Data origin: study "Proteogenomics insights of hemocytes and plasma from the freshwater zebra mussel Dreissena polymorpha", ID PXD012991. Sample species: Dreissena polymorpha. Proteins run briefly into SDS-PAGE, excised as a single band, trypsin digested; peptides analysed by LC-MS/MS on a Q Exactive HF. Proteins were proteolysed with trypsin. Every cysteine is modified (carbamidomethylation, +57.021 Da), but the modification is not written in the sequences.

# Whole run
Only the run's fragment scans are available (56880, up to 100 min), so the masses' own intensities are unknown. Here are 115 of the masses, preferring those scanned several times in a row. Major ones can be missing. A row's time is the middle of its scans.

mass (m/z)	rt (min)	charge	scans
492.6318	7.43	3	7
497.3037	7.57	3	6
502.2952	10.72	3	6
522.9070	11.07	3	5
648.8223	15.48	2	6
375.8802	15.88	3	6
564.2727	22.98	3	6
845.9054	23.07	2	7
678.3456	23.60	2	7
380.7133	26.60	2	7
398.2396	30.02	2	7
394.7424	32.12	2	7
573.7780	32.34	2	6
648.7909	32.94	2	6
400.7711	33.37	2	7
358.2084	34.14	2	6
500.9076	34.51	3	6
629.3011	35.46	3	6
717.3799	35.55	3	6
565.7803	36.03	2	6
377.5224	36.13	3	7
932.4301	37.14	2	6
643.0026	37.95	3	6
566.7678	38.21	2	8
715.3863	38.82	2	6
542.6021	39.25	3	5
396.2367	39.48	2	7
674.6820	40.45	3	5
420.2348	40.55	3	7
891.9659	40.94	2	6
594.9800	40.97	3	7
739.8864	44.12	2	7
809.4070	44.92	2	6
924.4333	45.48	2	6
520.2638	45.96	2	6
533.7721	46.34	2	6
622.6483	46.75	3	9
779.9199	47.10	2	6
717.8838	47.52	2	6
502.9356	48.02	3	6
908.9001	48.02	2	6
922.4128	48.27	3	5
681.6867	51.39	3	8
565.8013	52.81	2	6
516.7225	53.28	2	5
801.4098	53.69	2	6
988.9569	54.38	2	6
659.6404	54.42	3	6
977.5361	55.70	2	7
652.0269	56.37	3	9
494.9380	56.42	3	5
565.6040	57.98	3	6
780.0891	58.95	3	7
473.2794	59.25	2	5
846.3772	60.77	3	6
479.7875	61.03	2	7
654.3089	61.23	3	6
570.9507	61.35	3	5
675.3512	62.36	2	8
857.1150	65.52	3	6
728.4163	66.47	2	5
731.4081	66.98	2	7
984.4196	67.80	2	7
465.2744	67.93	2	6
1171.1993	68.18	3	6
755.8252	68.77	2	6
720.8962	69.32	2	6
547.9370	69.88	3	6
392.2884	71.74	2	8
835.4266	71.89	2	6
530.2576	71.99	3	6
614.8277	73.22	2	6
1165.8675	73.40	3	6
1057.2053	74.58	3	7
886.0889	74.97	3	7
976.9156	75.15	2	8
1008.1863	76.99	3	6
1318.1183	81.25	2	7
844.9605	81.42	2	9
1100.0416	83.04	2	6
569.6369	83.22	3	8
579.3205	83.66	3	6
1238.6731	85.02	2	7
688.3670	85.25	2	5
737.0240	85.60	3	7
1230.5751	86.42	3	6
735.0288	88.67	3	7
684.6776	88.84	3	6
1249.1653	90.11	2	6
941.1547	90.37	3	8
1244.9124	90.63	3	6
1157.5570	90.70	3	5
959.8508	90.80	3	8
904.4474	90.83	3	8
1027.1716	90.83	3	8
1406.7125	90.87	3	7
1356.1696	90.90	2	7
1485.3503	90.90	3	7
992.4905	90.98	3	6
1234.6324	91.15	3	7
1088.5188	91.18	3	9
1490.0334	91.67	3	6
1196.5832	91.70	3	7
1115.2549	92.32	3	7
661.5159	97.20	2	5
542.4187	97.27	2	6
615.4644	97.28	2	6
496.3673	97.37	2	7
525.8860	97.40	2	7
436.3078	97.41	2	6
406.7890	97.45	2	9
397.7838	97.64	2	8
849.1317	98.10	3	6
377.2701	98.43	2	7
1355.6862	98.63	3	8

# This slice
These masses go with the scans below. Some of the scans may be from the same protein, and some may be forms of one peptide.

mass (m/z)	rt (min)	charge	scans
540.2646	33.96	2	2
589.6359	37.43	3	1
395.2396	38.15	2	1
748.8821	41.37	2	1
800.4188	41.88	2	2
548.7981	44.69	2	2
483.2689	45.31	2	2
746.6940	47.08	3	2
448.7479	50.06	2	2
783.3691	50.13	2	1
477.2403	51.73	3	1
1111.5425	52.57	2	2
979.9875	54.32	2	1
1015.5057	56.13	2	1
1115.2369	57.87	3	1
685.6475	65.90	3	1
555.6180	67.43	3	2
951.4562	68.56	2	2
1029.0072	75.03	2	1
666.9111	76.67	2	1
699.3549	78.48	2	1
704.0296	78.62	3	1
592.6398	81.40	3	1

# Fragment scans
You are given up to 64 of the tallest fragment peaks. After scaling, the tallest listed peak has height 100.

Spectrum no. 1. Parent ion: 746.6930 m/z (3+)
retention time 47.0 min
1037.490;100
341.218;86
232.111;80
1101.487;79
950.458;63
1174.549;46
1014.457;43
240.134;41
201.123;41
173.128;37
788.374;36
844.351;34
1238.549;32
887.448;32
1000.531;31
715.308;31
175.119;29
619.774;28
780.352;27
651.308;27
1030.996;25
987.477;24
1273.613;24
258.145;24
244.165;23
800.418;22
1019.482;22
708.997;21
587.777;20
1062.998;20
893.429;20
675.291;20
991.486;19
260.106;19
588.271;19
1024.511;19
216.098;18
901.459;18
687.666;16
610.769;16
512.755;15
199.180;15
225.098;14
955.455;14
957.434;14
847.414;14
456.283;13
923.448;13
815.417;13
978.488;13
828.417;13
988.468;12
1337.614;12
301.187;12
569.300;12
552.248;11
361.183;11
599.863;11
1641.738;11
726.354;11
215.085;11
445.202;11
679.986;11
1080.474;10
Match: ISGASEKDIVHSGLEYTM[Oxidation]ER - almost certain, 99%
What each peak is: y9-CH4SO = 1037.490 | y9 = 1101.487 | y8-CH4SO = 950.458 | y10-CH4SO = 1174.549 | y8 = 1014.457 | b3-H2O = 240.134 | b2 = 201.123 | a2 = 173.128 | b8 = 788.374 | y6 = 844.351 | y10 = 1238.549 | b10 = 1000.531 | y5 = 715.308 | y1 = 175.119 | y10(2+) = 619.774 | y6-CH4SO = 780.352 | y5-CH4SO = 651.308 | y19-CH4SO(2+) = 1030.996 | y18-CH4SO(2+) = 987.477 | y11-CH4SO = 1273.613 | b3 = 258.145 | y18(2+) = 1019.482 | y19(3+) = 708.997 | y10-CH4SO(2+) = 587.777 | y19(2+) = 1062.998 | int(SGA) = 216.098 | b9 = 901.459 | y10-H2O(2+) = 610.769 | y16(2+) = 955.455 | y7 = 957.434 | y14(2+) = 847.414 | int(KDIV) = 456.283 | y16-CH4SO(2+) = 923.448 | y14-CH4SO(2+) = 815.417 | y11 = 1337.614 | b11(2+) = 569.300 | y4 = 552.248 | y18(3+) = 679.986

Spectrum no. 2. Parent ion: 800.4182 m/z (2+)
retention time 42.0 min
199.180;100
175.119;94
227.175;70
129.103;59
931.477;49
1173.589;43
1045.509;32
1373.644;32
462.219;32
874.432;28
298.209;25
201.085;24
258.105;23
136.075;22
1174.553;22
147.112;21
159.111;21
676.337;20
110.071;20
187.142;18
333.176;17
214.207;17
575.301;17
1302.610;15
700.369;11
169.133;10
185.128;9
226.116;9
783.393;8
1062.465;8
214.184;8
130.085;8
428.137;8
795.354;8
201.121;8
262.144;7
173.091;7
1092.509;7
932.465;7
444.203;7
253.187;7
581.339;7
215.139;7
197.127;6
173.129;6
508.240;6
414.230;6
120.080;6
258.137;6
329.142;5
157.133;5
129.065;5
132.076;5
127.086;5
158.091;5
Match: IIAEGANGPTTIEADK - almost certain, 99%
What each peak is: a2 = 199.180 | b2 = 227.175 | y1-H2O = 129.103 | y9 = 931.477 | y12 = 1173.589 | y10 = 1045.509 | y14 = 1373.644 | y4 = 462.219 | b3 = 298.209 | int(AE) = 201.085 | int(AEG) = 258.105 | y1 = 147.112 | int(TI-CO) = 187.142 | y3 = 333.176 | y5 = 575.301 | y13 = 1302.610 | int(IA) = 185.128 | y1-NH3 = 130.085 | y2 = 262.144 | int(AE-CO) = 173.091 | y4-H2O = 444.203 | int(TI) = 215.139 | int(TI-H2O) = 197.127 | int(AEGA) = 329.142 | int(IA-CO) = 157.133 | int(GA) = 129.065

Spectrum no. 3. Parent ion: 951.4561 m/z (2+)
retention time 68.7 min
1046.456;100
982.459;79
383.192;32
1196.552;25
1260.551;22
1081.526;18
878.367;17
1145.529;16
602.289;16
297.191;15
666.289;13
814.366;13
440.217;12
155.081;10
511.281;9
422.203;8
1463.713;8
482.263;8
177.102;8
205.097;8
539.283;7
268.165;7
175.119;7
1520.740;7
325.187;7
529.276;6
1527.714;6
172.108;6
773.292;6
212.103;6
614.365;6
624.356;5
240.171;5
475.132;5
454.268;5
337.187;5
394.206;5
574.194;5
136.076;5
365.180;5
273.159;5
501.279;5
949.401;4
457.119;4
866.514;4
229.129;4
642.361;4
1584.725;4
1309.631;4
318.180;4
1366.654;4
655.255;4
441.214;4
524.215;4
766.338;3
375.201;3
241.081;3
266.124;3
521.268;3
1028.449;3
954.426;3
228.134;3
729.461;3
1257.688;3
Match: GFIGPGIDVPAPDM[Oxidation]GTGER - almost certain, 99%
What each peak is: y10 = 1046.456 | y10-CH4SO = 982.459 | int(PGID) = 383.192 | y12-CH4SO = 1196.552 | y12 = 1260.551 | y11-CH4SO = 1081.526 | y8 = 878.367 | y11 = 1145.529 | y6-CH4SO = 602.289 | y6 = 666.289 | y8-CH4SO = 814.366 | y15-CH4SO = 1463.713 | int(PGIDV) = 482.263 | a2 = 177.102 | b2 = 205.097 | int(IGP) = 268.165 | y1 = 175.119 | y16-CH4SO = 1520.740 | int(IGPG) = 325.187 | b6 = 529.276 | y15 = 1527.714 | int(GPG) = 212.103 | a7 = 614.365 | b7-H2O = 624.356 | a6 = 501.279 | y9 = 949.401 | b7 = 642.361 | y16 = 1584.725 | y13-CH4SO = 1309.631 | b3 = 318.180 | y14-CH4SO = 1366.654 | b4 = 375.201 | y10-H2O = 1028.449

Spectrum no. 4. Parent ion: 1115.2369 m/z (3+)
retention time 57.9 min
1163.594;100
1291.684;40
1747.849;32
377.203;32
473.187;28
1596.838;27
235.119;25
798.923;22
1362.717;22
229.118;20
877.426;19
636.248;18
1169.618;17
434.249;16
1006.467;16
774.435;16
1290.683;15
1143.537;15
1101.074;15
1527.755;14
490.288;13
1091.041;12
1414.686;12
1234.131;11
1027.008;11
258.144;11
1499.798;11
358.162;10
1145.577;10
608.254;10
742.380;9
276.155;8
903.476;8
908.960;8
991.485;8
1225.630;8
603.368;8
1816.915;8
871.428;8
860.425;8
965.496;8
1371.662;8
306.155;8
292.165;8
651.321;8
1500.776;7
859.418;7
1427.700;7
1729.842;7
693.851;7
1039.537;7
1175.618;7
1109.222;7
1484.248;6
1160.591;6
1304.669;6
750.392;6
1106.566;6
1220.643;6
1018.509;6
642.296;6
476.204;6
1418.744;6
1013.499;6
Match: DLEDYKIEHGTIIGYPHAKPYEGNLLTEK - almost certain, 99%
What each peak is: y10 = 1163.594 | y11 = 1291.684 | b15 = 1747.849 | y3 = 377.203 | b4 = 473.187 | y14 = 1596.838 | int(PH) = 235.119 | y14(2+) = 798.923 | y12 = 1362.717 | b2 = 229.118 | b7 = 877.426 | b5 = 636.248 | y21(2+) = 1169.618 | int(PHAK) = 434.249 | b8 = 1006.467 | y7 = 774.435 | y23(2+) = 1290.683 | b9 = 1143.537 | y20(2+) = 1101.074 | b13 = 1527.755 | y4 = 490.288 | b19(2+) = 1091.041 | b12 = 1414.686 | y22(2+) = 1234.131 | b18(2+) = 1027.008 | y2-H2O = 258.144 | y13 = 1499.798 | b3 = 358.162 | y10-H2O = 1145.577 | a5 = 608.254 | y2 = 276.155 | y8 = 903.476 | y16(2+) = 908.960 | b17(2+) = 991.485 | y22-NH3(2+) = 1225.630 | y5 = 603.368 | y16 = 1816.915 | b7-H2O+i = 860.425 | y17(2+) = 965.496 | int(PHA) = 306.155 | int(YK) = 292.165 | b7-H2O = 859.418 | b25(2+) = 1427.700 | b15-H2O = 1729.842 | parent-H2O(3+) = 1109.222 | b26(2+) = 1484.248 | y21-H2O(2+) = 1160.591 | y13(2+) = 750.392 | b18-NH3(2+) = 1018.509 | b11-H2O(2+) = 642.296

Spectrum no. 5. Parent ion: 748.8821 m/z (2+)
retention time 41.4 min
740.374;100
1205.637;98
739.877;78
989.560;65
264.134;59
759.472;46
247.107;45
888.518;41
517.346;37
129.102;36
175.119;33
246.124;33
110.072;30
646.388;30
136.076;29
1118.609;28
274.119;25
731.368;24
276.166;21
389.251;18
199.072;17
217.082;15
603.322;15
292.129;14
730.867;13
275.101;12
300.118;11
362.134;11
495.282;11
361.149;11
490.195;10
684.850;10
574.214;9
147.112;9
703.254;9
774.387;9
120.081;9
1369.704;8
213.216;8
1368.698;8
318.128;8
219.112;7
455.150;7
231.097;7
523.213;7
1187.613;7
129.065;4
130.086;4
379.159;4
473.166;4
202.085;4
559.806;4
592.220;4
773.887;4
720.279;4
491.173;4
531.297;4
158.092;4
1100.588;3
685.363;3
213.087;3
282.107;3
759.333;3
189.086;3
Match: QYSETELEKITR - almost certain, 99%
What each peak is: parent-NH3(2+) = 740.374 | y10 = 1205.637 | parent-H2O(2+) = 739.877 | y8 = 989.560 | a2 = 264.134 | y6 = 759.472 | y7 = 888.518 | y4 = 517.346 | y1 = 175.119 | y5 = 646.388 | imm Y = 136.076 | y9 = 1118.609 | b2-H2O = 274.119 | y2 = 276.166 | y3 = 389.251 | int(SE-H2O) = 199.072 | int(SE) = 217.082 | y10(2+) = 603.322 | b2 = 292.129 | b2-NH3 = 275.101 | int(SET-H2O) = 300.118 | b3-NH3 = 362.134 | y8(2+) = 495.282 | b3-H2O = 361.149 | b4-H2O = 490.195 | y11(2+) = 684.850 | y11+i = 1369.704 | y11 = 1368.698 | int(SET) = 318.128 | int(ET) = 231.097 | y10-H2O = 1187.613 | b3 = 379.159 | y9(2+) = 559.806 | b5-NH3 = 592.220 | b6-H2O = 720.279 | b4-NH3 = 491.173 | y1-NH3 = 158.092 | y9-H2O = 1100.588 | int(ET-H2O) = 213.087 | int(SE-CO) = 189.086

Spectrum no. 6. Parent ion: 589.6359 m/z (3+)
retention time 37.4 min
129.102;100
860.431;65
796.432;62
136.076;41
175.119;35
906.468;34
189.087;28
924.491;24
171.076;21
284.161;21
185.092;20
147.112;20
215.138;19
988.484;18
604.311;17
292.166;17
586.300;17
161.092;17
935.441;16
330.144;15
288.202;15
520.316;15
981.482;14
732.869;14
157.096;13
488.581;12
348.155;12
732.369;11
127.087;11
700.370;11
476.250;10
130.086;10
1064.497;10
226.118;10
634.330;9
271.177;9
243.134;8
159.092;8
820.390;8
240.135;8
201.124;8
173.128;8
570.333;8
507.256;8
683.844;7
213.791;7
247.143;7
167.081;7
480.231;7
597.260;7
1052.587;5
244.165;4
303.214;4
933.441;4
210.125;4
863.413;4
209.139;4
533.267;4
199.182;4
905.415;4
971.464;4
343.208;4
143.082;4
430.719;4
Match: TSLPSYKQPEM[Oxidation]NVVR via the M+2 peak - almost certain, 99%
What each peak is: y7 = 860.431 | y7-CH4SO = 796.432 | imm Y = 136.076 | y1 = 175.119 | b2 = 189.087 | y8-CH4SO = 924.491 | b2-H2O = 171.076 | b3-H2O = 284.161 | y8 = 988.484 | int(PSYKQ) = 604.311 | a2 = 161.092 | int(PSY-H2O) = 330.144 | y12(2+)+i = 732.869 | y12(3+) = 488.581 | int(PSY) = 348.155 | y12(2+) = 732.369 | y12-CH4SO(2+) = 700.370 | int(PSYK) = 476.250 | y5 = 634.330 | y5-CH4SO = 570.333 | int(SYKQ) = 507.256 | y11(2+) = 683.844 | y9-CH4SO = 1052.587 | y8-NH3 = 971.464 | y7(2+) = 430.719

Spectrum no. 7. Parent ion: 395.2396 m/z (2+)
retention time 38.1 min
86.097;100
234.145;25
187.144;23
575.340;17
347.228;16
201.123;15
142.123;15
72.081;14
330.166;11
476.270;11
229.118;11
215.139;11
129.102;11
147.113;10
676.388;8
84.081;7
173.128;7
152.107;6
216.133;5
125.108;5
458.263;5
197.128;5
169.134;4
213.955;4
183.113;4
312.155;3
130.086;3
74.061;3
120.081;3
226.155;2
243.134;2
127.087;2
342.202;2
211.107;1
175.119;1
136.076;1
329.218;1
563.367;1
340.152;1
Match: LTVELSK - almost certain, 99%
What each peak is: imm L/I = 86.097 | y2 = 234.145 | a2 = 187.144 | y5 = 575.340 | y3 = 347.228 | int(TV) = 201.123 | imm V = 72.081 | int(TVE) = 330.166 | y4 = 476.270 | int(VE) = 229.118 | b2 = 215.139 | y1-H2O = 129.102 | y1 = 147.113 | y6 = 676.388 | imm K-NH3 = 84.081 | int(TV-CO) = 173.128 | y2-H2O = 216.133 | y4-H2O = 458.263 | b2-H2O = 197.128 | int(TV-H2O) = 183.113 | int(TVE-H2O) = 312.155 | y1-NH3 = 130.086 | imm T = 74.061 | int(EL) = 243.134 | int(VEL) = 342.202 | int(VE-H2O) = 211.107 | y3-H2O = 329.218

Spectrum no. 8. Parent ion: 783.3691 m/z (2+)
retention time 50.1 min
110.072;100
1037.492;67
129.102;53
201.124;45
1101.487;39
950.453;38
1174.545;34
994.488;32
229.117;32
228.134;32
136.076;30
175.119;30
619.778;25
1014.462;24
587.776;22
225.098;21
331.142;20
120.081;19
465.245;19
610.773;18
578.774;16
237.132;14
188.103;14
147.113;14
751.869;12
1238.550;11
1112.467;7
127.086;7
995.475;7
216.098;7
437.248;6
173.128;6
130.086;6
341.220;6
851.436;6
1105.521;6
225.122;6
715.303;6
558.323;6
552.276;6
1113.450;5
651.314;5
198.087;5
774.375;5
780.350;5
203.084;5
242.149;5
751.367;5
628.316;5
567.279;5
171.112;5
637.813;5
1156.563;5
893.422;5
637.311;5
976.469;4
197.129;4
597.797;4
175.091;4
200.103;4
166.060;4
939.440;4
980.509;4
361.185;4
Against scan 1, the neutral mass is about 672.33 Da lighter. Recurring here: that scan's y1, y5, y8, y9, y10 and y10(2+).
Match: DIVHSGLEYTM[Oxidation]ER - almost certain, 99%
What each peak is: imm H = 110.072 | y9-CH4SO = 1037.492 | a2 = 201.124 | y9 = 1101.487 | y8-CH4SO = 950.453 | y10-CH4SO = 1174.545 | b2 = 229.117 | imm Y = 136.076 | y1 = 175.119 | y10(2+) = 619.778 | y8 = 1014.462 | y10-CH4SO(2+) = 587.776 | int(HS) = 225.098 | b4 = 465.245 | y10-H2O(2+) = 610.773 | int(VH) = 237.132 | y10 = 1238.550 | a4 = 437.248 | b8 = 851.436 | y5 = 715.303 | b5 = 552.276 | y5-CH4SO = 651.314 | y6-CH4SO = 780.350 | parent-CH4SO(2+) = 751.367 | int(GL) = 171.112

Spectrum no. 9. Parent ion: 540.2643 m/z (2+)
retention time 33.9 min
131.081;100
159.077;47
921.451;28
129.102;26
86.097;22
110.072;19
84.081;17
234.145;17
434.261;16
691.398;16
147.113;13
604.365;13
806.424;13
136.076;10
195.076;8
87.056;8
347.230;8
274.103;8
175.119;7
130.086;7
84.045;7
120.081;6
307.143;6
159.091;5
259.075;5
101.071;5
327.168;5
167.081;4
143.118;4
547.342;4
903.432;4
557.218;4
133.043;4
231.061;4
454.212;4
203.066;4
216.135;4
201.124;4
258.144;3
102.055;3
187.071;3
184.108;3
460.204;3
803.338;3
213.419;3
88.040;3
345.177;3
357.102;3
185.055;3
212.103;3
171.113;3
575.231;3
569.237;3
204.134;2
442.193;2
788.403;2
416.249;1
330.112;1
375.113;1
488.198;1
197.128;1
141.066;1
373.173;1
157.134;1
Match: SADDSGLSLSK - almost certain, 99%
What each peak is: a2 = 131.081 | b2 = 159.077 | y9 = 921.451 | y1-H2O = 129.102 | imm L/I = 86.097 | imm K-NH3 = 84.081 | y2 = 234.145 | y4 = 434.261 | y7 = 691.398 | y1 = 147.113 | y6 = 604.365 | y8 = 806.424 | y3 = 347.230 | b3 = 274.103 | y1-NH3 = 130.086 | int(GL-CO) = 143.118 | y5 = 547.342 | int(DD) = 231.061 | int(DS) = 203.066 | y2-H2O = 216.135 | int(LS) = 201.124 | int(SGL) = 258.144 | int(AD) = 187.071 | imm D = 88.040 | int(SGLS) = 345.177 | int(DS-H2O) = 185.055 | int(GL) = 171.113 | y4-H2O = 416.249 | int(DDSG) = 375.113 | b2-H2O = 141.066 | int(DSGL) = 373.173

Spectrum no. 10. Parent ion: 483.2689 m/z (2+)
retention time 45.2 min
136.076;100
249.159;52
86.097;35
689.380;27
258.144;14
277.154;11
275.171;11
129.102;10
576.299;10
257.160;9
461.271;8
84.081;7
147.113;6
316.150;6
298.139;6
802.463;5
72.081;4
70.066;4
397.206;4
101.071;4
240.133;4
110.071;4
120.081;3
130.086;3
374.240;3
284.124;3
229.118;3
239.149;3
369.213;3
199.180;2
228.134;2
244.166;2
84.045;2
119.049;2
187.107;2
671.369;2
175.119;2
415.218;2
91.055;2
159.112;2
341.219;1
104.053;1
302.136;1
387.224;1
Match: YLLDSVQK - almost certain, 99%
What each peak is: imm Y = 136.076 | a2 = 249.159 | imm L/I = 86.097 | y6 = 689.380 | y2-NH3 = 258.144 | b2 = 277.154 | y2 = 275.171 | y1-H2O = 129.102 | y5 = 576.299 | y2-H2O = 257.160 | y4 = 461.271 | imm K-NH3 = 84.081 | y1 = 147.113 | int(LDS) = 316.150 | int(LDS-H2O) = 298.139 | y7 = 802.463 | imm V = 72.081 | imm Q = 101.071 | y1-NH3 = 130.086 | y3 = 374.240 | int(DSV-H2O) = 284.124 | int(LD) = 229.118 | int(VQ) = 228.134 | imm Q-NH3 = 84.045 | int(SV) = 187.107 | y6-H2O = 671.369 | int(LDSV) = 415.218 | int(SV-CO) = 159.112 | int(DSV) = 302.136

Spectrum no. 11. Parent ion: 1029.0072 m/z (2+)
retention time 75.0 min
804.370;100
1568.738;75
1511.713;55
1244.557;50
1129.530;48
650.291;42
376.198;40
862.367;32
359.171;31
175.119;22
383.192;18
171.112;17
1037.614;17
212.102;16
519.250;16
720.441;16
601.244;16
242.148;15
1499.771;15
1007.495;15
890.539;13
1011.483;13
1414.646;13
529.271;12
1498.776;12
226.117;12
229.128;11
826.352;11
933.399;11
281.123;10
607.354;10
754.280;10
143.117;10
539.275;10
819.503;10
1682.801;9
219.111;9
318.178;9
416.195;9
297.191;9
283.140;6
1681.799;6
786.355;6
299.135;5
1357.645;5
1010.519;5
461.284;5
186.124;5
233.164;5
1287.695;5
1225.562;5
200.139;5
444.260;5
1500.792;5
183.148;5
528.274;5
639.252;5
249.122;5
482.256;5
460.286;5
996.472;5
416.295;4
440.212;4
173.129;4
Match: K[Carbamyl]GFIGPGIDVPAPDMGTGER - highly likely, 85% or [Carbamyl]-KGFIGPGIDVPAPDMGTGER - less likely, 5%
The doubt is over which residue is modified.
What each peak is (top candidate): y16 = 1568.738 | y15 = 1511.713 | y12 = 1244.557 | y11 = 1129.530 | y6 = 650.291 | b3 = 376.198 | y8 = 862.367 | b3-NH3 = 359.171 | y1 = 175.119 | int(PGID) = 383.192 | int(IG) = 171.112 | b2-NH3 = 212.102 | y5 = 519.250 | y14 = 1414.646 | b5-NH3 = 529.271 | b2 = 229.128 | y9 = 933.399 | int(IG-CO) = 143.117 | y17+i = 1682.801 | int(GFI) = 318.178 | y17 = 1681.799 | y13 = 1357.645 | b10-NH3 = 1010.519 | int(PGIDV) = 482.256

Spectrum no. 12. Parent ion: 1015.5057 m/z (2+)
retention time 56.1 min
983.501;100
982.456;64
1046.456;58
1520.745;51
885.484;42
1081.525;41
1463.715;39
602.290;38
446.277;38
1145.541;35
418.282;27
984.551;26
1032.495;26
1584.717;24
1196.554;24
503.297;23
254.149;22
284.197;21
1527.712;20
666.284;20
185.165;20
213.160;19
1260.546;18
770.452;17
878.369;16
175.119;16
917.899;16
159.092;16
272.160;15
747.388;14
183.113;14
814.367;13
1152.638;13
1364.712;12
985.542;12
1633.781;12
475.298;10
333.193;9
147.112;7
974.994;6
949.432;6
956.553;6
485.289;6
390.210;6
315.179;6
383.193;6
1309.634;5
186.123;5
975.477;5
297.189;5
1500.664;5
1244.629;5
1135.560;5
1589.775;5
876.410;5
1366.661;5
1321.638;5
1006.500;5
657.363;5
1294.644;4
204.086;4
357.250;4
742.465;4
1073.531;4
Relative to scan 3, this peptide measures about 128.10 Da heavier. Shared peaks include scan 3's y1, y6, y8, y10, y11, y12, y15 and y16. Moved by the same mass: scan 3's b2 to 333.193 (b3 here), b3 to 446.277 (b4 here), b4 to 503.297 (b5 here), b6 to 657.363 (b7 here), b7 to 770.452 (b8 here).
Match: KGFIGPGIDVPAPDM[Oxidation]GTGER - almost certain, 99%
What each peak is: parent-CH4SO(2+) = 983.501 | y10-CH4SO = 982.456 | y10 = 1046.456 | b9 = 885.484 | y11-CH4SO = 1081.525 | y15-CH4SO = 1463.715 | y6-CH4SO = 602.290 | b4 = 446.277 | y11 = 1145.541 | a4 = 418.282 | b10 = 984.551 | y16 = 1584.717 | y12-CH4SO = 1196.554 | b5 = 503.297 | y15 = 1527.712 | y6 = 666.284 | y12 = 1260.546 | b8 = 770.452 | y8 = 878.369 | y1 = 175.119 | b15-H2O(2+) = 747.388 | y8-CH4SO = 814.367 | b12 = 1152.638 | b14 = 1364.712 | b3 = 333.193 | a10 = 956.553 | b5-H2O = 485.289 | b3-H2O = 315.179 | int(PGID) = 383.193 | y13-CH4SO = 1309.634 | b2 = 186.123 | y14-CH4SO = 1366.661 | parent-H2O(2+) = 1006.500 | b7 = 657.363 | a8 = 742.465

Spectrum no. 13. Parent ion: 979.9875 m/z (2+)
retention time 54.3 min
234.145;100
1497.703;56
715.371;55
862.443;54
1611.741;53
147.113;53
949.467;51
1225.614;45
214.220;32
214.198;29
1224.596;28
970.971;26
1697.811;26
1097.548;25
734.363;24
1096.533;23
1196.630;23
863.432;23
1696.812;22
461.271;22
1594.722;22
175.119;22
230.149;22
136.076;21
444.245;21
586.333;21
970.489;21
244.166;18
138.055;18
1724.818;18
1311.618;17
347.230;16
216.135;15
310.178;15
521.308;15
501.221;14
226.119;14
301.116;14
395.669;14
Match: unidentified

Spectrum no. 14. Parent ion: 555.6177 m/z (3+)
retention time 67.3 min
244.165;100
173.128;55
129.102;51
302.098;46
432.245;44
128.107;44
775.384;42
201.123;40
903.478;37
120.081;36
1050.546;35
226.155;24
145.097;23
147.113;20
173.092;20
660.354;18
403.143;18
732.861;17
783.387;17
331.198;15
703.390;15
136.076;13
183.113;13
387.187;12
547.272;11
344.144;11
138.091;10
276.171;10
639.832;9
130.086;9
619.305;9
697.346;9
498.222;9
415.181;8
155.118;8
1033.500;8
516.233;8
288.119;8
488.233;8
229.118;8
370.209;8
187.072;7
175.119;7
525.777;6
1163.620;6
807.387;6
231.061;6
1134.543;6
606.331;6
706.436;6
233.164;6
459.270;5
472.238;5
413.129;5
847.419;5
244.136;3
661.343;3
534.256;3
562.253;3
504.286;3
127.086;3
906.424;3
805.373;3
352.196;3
Match: VTADDLFKDIDTSPK - more likely than not, 75%
What each peak is: y2 = 244.165 | a2 = 173.128 | y1-H2O = 129.102 | int(ADD) = 302.098 | y4 = 432.245 | y7 = 775.384 | b2 = 201.123 | y8 = 903.478 | imm F = 120.081 | y9 = 1050.546 | y2-H2O = 226.155 | int(TA-CO) = 145.097 | y1 = 147.113 | int(TA) = 173.092 | y6 = 660.354 | int(TADD) = 403.143 | y13(2+) = 732.861 | y14(2+) = 783.387 | y3 = 331.198 | b2-H2O = 183.113 | b4 = 387.187 | y5 = 547.272 | int(DDL) = 344.144 | int(FK) = 276.171 | y11(2+) = 639.832 | y1-NH3 = 130.086 | y12(2+) = 697.346 | int(ADDL) = 415.181 | int(TAD) = 288.119 | int(DL) = 229.118 | int(AD) = 187.072 | y9(2+) = 525.777 | y10 = 1163.620 | int(DD) = 231.061 | int(KDID) = 472.238

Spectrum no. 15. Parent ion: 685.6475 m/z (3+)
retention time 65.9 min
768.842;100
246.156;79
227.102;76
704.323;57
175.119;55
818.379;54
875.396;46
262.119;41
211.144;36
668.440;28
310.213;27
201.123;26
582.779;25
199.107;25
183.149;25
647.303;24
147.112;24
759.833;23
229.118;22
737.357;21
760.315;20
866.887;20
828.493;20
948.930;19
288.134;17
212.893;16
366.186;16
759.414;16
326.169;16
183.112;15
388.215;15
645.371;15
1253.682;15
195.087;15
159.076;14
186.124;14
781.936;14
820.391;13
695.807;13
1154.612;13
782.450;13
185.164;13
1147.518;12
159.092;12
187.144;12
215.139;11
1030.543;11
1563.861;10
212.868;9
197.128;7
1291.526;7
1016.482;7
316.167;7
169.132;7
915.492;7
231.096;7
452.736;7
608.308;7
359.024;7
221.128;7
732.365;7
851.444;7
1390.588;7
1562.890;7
Match: GTFNVENEMEEMRIEAR - almost certain, 99%
What each peak is: y12(2+) = 768.842 | y2 = 246.156 | y11(2+) = 704.323 | y1 = 175.119 | y13(2+) = 818.379 | y14(2+) = 875.396 | int(FN) = 262.119 | int(VE-CO) = 201.123 | y9(2+) = 582.779 | y10(2+) = 647.303 | y12-H2O(2+) = 759.833 | int(VE) = 229.118 | y14-NH3(2+) = 866.887 | y15(2+) = 948.930 | b3-H2O = 288.134 | y6(2+) = 388.215 | b2 = 159.076 | y11-NH3(2+) = 695.807 | y9-NH3 = 1147.518 | y8-NH3 = 1016.482 | y7(2+) = 452.736

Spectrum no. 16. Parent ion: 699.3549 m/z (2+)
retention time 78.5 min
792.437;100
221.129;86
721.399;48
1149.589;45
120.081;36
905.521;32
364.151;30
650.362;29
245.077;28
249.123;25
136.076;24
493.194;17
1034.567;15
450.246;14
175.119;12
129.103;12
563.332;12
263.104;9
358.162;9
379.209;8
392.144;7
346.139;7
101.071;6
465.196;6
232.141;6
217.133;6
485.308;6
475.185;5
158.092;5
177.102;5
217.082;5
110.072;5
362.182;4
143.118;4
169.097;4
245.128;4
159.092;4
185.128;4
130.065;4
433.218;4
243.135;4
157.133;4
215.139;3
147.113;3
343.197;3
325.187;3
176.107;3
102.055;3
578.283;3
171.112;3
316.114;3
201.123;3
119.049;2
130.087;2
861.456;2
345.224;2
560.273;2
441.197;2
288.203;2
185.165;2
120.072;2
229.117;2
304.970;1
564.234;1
Match: TFDEIAASIAFGR - almost certain, 99%
What each peak is: y8 = 792.437 | a2 = 221.129 | y7 = 721.399 | y11 = 1149.589 | imm F = 120.081 | y9 = 905.521 | b3 = 364.151 | y6 = 650.362 | int(DE) = 245.077 | b2 = 249.123 | b4 = 493.194 | y10 = 1034.567 | y4 = 450.246 | y1 = 175.119 | y5 = 563.332 | int(FD) = 263.104 | int(DEI) = 358.162 | y3 = 379.209 | int(FDE) = 392.144 | b3-H2O = 346.139 | a4 = 465.196 | y2 = 232.141 | b4-H2O = 475.185 | y1-NH3 = 158.092 | int(DE-CO) = 217.082 | y3-NH3 = 362.182 | int(IA) = 185.128 | y4-NH3 = 433.218 | int(EI) = 243.135 | int(IA-CO) = 157.133 | int(EI-CO) = 215.139 | int(IAAS) = 343.197 | imm E = 102.055 | int(SI) = 201.123

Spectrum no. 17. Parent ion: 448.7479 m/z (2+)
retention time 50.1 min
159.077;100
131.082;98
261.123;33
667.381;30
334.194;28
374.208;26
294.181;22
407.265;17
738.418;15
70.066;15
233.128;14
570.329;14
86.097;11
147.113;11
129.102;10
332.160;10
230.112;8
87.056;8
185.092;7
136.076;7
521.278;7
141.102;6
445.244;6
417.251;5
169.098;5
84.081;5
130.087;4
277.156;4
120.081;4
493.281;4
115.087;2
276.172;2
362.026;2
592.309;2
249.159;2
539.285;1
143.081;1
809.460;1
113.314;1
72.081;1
Match: SAAPYLFK - almost certain, 99%
What each peak is: b2 = 159.077 | a2 = 131.082 | int(PY) = 261.123 | y5 = 667.381 | y5(2+) = 334.194 | int(PYL) = 374.208 | y2 = 294.181 | y3 = 407.265 | y6 = 738.418 | imm P = 70.066 | int(PY-CO) = 233.128 | y4 = 570.329 | imm L/I = 86.097 | y1 = 147.113 | y1-H2O = 129.102 | int(APY) = 332.160 | b3 = 230.112 | imm Y = 136.076 | int(PYLF) = 521.278 | int(AP-CO) = 141.102 | int(APYL) = 445.244 | int(AP) = 169.098 | imm K-NH3 = 84.081 | y1-NH3 = 130.087 | y2-NH3 = 277.156 | imm F = 120.081 | int(AA-CO) = 115.087 | y2-H2O = 276.172 | int(AA) = 143.081 | y7 = 809.460

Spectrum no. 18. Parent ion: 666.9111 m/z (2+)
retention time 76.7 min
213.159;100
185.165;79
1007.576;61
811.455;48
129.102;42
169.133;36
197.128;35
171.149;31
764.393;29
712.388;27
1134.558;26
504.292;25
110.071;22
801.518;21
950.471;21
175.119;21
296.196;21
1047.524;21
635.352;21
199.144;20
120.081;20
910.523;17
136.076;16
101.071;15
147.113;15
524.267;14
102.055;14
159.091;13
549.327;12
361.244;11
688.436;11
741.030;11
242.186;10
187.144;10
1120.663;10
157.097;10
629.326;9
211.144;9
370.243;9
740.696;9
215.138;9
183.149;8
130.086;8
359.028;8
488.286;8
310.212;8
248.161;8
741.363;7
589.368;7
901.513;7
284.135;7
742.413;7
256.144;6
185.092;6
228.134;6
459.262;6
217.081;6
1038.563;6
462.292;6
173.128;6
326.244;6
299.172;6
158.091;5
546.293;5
Match: LVLPVVYSTLTK - almost certain, 99%
What each peak is: b2 = 213.159 | a2 = 185.165 | y9 = 1007.576 | y7 = 811.455 | y1-H2O = 129.102 | int(PV-CO) = 169.133 | int(PV) = 197.128 | y6 = 712.388 | y9(2+) = 504.292 | int(PVV) = 296.196 | y8 = 910.523 | imm Y = 136.076 | y1 = 147.113 | y5 = 549.327 | y3 = 361.244 | int(TL-CO) = 187.144 | y10 = 1120.663 | int(LP) = 211.144 | int(TL) = 215.138 | int(LP-CO) = 183.149 | y1-NH3 = 130.086 | int(VLP) = 310.212 | y2 = 248.161 | int(PVVY) = 459.262 | y4 = 462.292 | b3 = 326.244 | int(PVVYS) = 546.293
Apparently also in the isolation window: VVSPWEFAIER, 2+, precursor 666.85. Ions: y1 = 175.119 | b2 = 199.144 | y4 = 488.286 | y5 = 635.352 | y6 = 764.393 | y7 = 950.471 | y8 = 1047.524 | y9 = 1134.558

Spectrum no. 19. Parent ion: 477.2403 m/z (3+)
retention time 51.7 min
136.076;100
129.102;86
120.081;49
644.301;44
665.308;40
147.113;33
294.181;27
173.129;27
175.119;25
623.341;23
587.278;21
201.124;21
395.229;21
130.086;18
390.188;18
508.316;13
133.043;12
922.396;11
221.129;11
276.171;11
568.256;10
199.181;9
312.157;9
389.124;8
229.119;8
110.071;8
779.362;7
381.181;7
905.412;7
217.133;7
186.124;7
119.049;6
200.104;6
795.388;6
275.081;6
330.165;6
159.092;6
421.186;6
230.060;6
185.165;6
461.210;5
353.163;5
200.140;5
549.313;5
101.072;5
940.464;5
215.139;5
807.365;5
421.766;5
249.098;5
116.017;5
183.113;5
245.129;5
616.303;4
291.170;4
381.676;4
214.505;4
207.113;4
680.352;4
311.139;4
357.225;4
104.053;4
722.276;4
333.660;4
Match: SLRDDGYDLTFK - highly likely, 90%
What each peak is: imm Y = 136.076 | y1-H2O = 129.102 | imm F = 120.081 | b6 = 644.301 | y1 = 147.113 | y2 = 294.181 | a2 = 173.129 | y5 = 623.341 | b5 = 587.278 | b2 = 201.124 | y3 = 395.229 | y1-NH3 = 130.086 | y4 = 508.316 | b8 = 922.396 | y2-H2O = 276.171 | int(DLT-H2O) = 312.157 | int(DL) = 229.119 | int(DLT) = 330.165 | int(LT) = 215.139 | b7 = 807.365 | b2-H2O = 183.113 | a6 = 616.303 | b3 = 357.225

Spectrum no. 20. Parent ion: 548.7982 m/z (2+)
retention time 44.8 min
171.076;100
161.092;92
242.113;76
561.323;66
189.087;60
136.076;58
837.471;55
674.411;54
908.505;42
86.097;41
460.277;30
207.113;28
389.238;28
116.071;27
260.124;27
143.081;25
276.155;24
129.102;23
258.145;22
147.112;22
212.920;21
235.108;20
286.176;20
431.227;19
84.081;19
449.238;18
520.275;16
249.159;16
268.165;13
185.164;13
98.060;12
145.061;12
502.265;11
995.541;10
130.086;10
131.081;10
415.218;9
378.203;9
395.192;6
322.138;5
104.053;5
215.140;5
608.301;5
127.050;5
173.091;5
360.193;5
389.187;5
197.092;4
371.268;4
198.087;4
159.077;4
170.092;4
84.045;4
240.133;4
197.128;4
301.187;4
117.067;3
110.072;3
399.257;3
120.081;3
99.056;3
Match: TSAYITAIEK - almost certain, 99%
What each peak is: b2-H2O = 171.076 | a2 = 161.092 | b3-H2O = 242.113 | y5 = 561.323 | b2 = 189.087 | imm Y = 136.076 | y7 = 837.471 | y6 = 674.411 | y8 = 908.505 | imm L/I = 86.097 | y4 = 460.277 | int(AY-CO) = 207.113 | y3 = 389.238 | b3 = 260.124 | y2 = 276.155 | y1-H2O = 129.102 | y2-H2O = 258.145 | y1 = 147.112 | int(AY) = 235.108 | int(ITA) = 286.176 | imm K-NH3 = 84.081 | int(AYIT) = 449.238 | int(ITA-H2O) = 268.165 | y9 = 995.541 | y1-NH3 = 130.086 | int(SA-CO) = 131.081 | int(TAIE) = 415.218 | int(YIT) = 378.203 | int(SAY) = 322.138 | int(IT) = 215.140 | int(TA) = 173.091 | int(YIT-H2O) = 360.193 | int(SA) = 159.077 | imm E-H2O = 84.045 | int(IT-H2O) = 197.128 | int(ITAI) = 399.257

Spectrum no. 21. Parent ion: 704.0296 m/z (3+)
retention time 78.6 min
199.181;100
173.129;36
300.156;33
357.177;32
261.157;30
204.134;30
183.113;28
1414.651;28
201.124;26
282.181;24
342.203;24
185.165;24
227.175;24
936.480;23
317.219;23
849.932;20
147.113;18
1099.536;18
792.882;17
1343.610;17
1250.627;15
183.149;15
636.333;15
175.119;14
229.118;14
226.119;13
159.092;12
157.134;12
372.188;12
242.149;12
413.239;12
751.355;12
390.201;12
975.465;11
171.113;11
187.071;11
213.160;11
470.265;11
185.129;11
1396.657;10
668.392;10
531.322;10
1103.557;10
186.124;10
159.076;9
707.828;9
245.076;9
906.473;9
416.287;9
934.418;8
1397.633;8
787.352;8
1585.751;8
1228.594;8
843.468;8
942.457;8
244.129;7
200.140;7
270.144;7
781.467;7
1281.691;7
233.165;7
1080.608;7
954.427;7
Match: LIDALGLADEYGKDFVENK - almost certain, 99%
What each peak is: a2 = 199.181 | int(IDA) = 300.156 | int(DALG) = 357.177 | y2 = 261.157 | y12 = 1414.651 | b3 = 342.203 | b2 = 227.175 | y8 = 936.480 | y1 = 147.113 | y9 = 1099.536 | y14(2+) = 792.882 | y11 = 1343.610 | y5 = 636.333 | int(ID) = 229.118 | int(AL-CO) = 157.134 | y3-H2O = 372.188 | int(ALG) = 242.149 | b4 = 413.239 | y6 = 751.355 | y3 = 390.201 | int(LG) = 171.113 | int(DA) = 187.071 | int(AL) = 185.129 | int(GK) = 186.124 | int(DA-CO) = 159.076 | y12(2+) = 707.828 | int(DE) = 245.076 | y12-NH3 = 1397.633 | y10 = 1228.594 | y17(2+) = 942.457 | y2-NH3 = 244.129
Apparently also in the isolation window: VTVIFSTIFKDDDDVVIGK, 3+, precursor 704.38. Ions: b2 = 201.124 | y2 = 204.134 | y3 = 317.219 | y4 = 416.287 | y9 = 975.465 | y10 = 1103.557 | y11 = 1250.627

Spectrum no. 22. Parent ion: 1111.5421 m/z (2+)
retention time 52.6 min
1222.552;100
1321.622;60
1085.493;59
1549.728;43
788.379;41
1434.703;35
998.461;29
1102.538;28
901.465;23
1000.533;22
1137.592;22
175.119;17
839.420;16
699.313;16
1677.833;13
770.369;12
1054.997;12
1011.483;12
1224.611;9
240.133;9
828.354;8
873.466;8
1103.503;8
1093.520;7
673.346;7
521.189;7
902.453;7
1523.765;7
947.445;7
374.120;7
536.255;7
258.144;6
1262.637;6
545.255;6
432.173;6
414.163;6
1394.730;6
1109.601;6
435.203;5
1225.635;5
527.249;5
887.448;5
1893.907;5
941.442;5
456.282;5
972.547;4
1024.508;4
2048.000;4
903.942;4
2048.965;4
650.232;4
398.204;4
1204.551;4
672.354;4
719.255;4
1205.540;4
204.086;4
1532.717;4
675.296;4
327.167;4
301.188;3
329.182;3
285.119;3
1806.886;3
Relative to scan 1, the neutral mass is about 15.99 Da lighter. The peaks in common include scan 1's b3, b8, b9, b10 and y1. Moved by the same mass: scan 1's y4 to 536.255, y5 to 699.313, y6 to 828.354, y7 to 941.442, y8 to 998.461.
Match: ISGASEKDIVHSGLEYTMER - almost certain, 99%
What each peak is: y10 = 1222.552 | y11 = 1321.622 | y9 = 1085.493 | y13 = 1549.728 | b8 = 788.379 | y12 = 1434.703 | y8 = 998.461 | parent-H2O(2+) = 1102.538 | b9 = 901.465 | b10 = 1000.533 | b11 = 1137.592 | y1 = 175.119 | y14(2+) = 839.420 | y5 = 699.313 | y14 = 1677.833 | b8-H2O = 770.369 | y19(2+) = 1054.997 | y18(2+) = 1011.483 | b12 = 1224.611 | b3-H2O = 240.133 | y6 = 828.354 | a9 = 873.466 | b7 = 673.346 | b15 = 1523.765 | y16(2+) = 947.445 | y4 = 536.255 | b3 = 258.144 | b6 = 545.255 | b14 = 1394.730 | a11 = 1109.601 | y3 = 435.203 | b6-H2O = 527.249 | y16 = 1893.907 | y7 = 941.442 | int(KDIV) = 456.282 | y15(2+) = 903.942 | b5-H2O = 398.204 | y10-H2O = 1204.551 | y10-NH3 = 1205.540 | y13-NH3 = 1532.717 | a4 = 301.188 | b4 = 329.182 | y15 = 1806.886

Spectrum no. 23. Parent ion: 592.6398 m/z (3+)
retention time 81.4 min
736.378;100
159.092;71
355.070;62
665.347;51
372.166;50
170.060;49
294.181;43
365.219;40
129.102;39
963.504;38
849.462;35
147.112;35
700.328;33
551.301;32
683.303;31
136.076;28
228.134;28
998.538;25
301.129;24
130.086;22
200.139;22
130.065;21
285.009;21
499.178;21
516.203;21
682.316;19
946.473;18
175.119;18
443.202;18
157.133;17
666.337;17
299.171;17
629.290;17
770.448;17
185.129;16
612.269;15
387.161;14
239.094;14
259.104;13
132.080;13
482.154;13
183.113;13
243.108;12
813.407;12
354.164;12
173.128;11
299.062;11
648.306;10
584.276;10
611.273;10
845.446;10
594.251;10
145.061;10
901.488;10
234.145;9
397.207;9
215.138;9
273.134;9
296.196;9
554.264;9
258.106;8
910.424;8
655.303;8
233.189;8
Match: SGNQELALNLANWAFK - almost certain, 99%
What each peak is: y6 = 736.378 | imm W = 159.092 | y5 = 665.347 | int(ANW) = 372.166 | y2 = 294.181 | y3 = 365.219 | y1-H2O = 129.102 | y8 = 963.504 | y7 = 849.462 | y1 = 147.112 | b7 = 700.328 | y4 = 551.301 | b7-NH3 = 683.303 | int(LN) = 228.134 | int(NW) = 301.129 | y1-NH3 = 130.086 | int(LN-CO) = 200.139 | b5-NH3 = 499.178 | b5 = 516.203 | b7-H2O = 682.316 | y8-NH3 = 946.473 | int(ANWA) = 443.202 | int(LA-CO) = 157.133 | int(ALN) = 299.171 | b6 = 629.290 | int(LA) = 185.129 | b6-NH3 = 612.269 | b4 = 387.161 | b3 = 259.104 | y3(2+) = 183.113 | int(NQ) = 243.108 | b8 = 813.407 | b6-H2O = 611.273 | b2 = 145.061 | int(NW-CO) = 273.134 | int(QE) = 258.106 | b9-NH3 = 910.424

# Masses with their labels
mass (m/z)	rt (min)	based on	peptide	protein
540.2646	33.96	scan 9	SADDSGLSLSK	Dolichyl-diphosphooligosaccharide--protein glycosyltransferase 48 kDa subunit (A0A9D4GLX7)
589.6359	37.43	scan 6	TSLPSYKQPEM[Oxidation]NVVR via the M+2 peak	PX domain-containing protein (A0A9D4R636)
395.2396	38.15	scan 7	LTVELSK	glutamate dehydrogenase [NAD(P)(+)] (A0A9D4LPJ0)
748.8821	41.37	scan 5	QYSETELEKITR	glutamate dehydrogenase [NAD(P)(+)] (A0A9D4LPJ0)
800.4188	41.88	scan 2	IIAEGANGPTTIEADK	glutamate dehydrogenase [NAD(P)(+)] (A0A9D4LPJ0)
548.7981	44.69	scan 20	TSAYITAIEK	glutamate dehydrogenase [NAD(P)(+)] (A0A9D4LPJ0)
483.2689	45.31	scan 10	YLLDSVQK	glutamate dehydrogenase [NAD(P)(+)] (A0A9D4LPJ0)
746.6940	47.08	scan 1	ISGASEKDIVHSGLEYTM[Oxidation]ER	glutamate dehydrogenase [NAD(P)(+)] (A0A9D4LPJ0)
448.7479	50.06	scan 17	SAAPYLFK	Dolichyl-diphosphooligosaccharide--protein glycosyltransferase 48 kDa subunit (A0A9D4GLX7)
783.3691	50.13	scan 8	DIVHSGLEYTM[Oxidation]ER	glutamate dehydrogenase [NAD(P)(+)] (A0A9D4LPJ0)
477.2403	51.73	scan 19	SLRDDGYDLTFK	Dolichyl-diphosphooligosaccharide--protein glycosyltransferase 48 kDa subunit (A0A9D4GLX7)
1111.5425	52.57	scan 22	ISGASEKDIVHSGLEYTMER	glutamate dehydrogenase [NAD(P)(+)] (A0A9D4LPJ0)
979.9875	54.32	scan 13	unlabelled	-
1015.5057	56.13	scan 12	KGFIGPGIDVPAPDM[Oxidation]GTGER	glutamate dehydrogenase [NAD(P)(+)] (A0A9D4LPJ0)
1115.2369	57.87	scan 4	DLEDYKIEHGTIIGYPHAKPYEGNLLTEK	glutamate dehydrogenase [NAD(P)(+)] (A0A9D4LPJ0)
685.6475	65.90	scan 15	GTFNVENEMEEMRIEAR	Major facilitator superfamily (MFS) profile domain-containing protein (A0A9D4R0J4)
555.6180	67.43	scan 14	VTADDLFKDIDTSPK (uncertain)	-
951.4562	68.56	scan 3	GFIGPGIDVPAPDM[Oxidation]GTGER	glutamate dehydrogenase [NAD(P)(+)] (A0A9D4LPJ0)
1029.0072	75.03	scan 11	K[Carbamyl]GFIGPGIDVPAPDMGTGER (site uncertain)	glutamate dehydrogenase [NAD(P)(+)] (A0A9D4LPJ0)
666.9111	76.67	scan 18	LVLPVVYSTLTK	Peptidase C14 caspase domain-containing protein (A0A9D4DE11)
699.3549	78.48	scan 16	TFDEIAASIAFGR	Major facilitator superfamily (MFS) profile domain-containing protein (A0A9D4R0J4)
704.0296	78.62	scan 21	LIDALGLADEYGKDFVENK	Peptidase C14 caspase domain-containing protein (A0A9D4DE11)
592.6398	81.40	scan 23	SGNQELALNLANWAFK	Dolichyl-diphosphooligosaccharide--protein glycosyltransferase 48 kDa subunit (A0A9D4GLX7)

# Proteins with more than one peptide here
- Scans 1, 2, 3, 4, 5, 7, 8, 10, 11, 12, 20 and 22: 10 peptides of glutamate dehydrogenase [NAD(P)(+)] (DPMN_024306, A0A9D4LPJ0). These scans cover residues 177-188, 190-216, 332-360, 385-400, 450-457, 482-501 and 521-530 of its 543 residues.
- Scans 9, 17, 19 and 23: 4 peptides of Dolichyl-diphosphooligosaccharide--protein glycosyltransferase 48 kDa subunit (DPMN_119533, A0A9D4GLX7). These scans cover residues 46-68, 171-178 and 265-280 of its 437 residues.
- Scans 15 and 16: 2 peptides of Major facilitator superfamily (MFS) profile domain-containing protein (DPMN_092020, A0A9D4R0J4). These scans cover residues 295-311 and 529-541 of its 564 residues.
- Scans 18 and 21: 2 peptides of Peptidase C14 caspase domain-containing protein (DPMN_182352, A0A9D4DE11). These scans cover residues 282-312 of its 326 residues.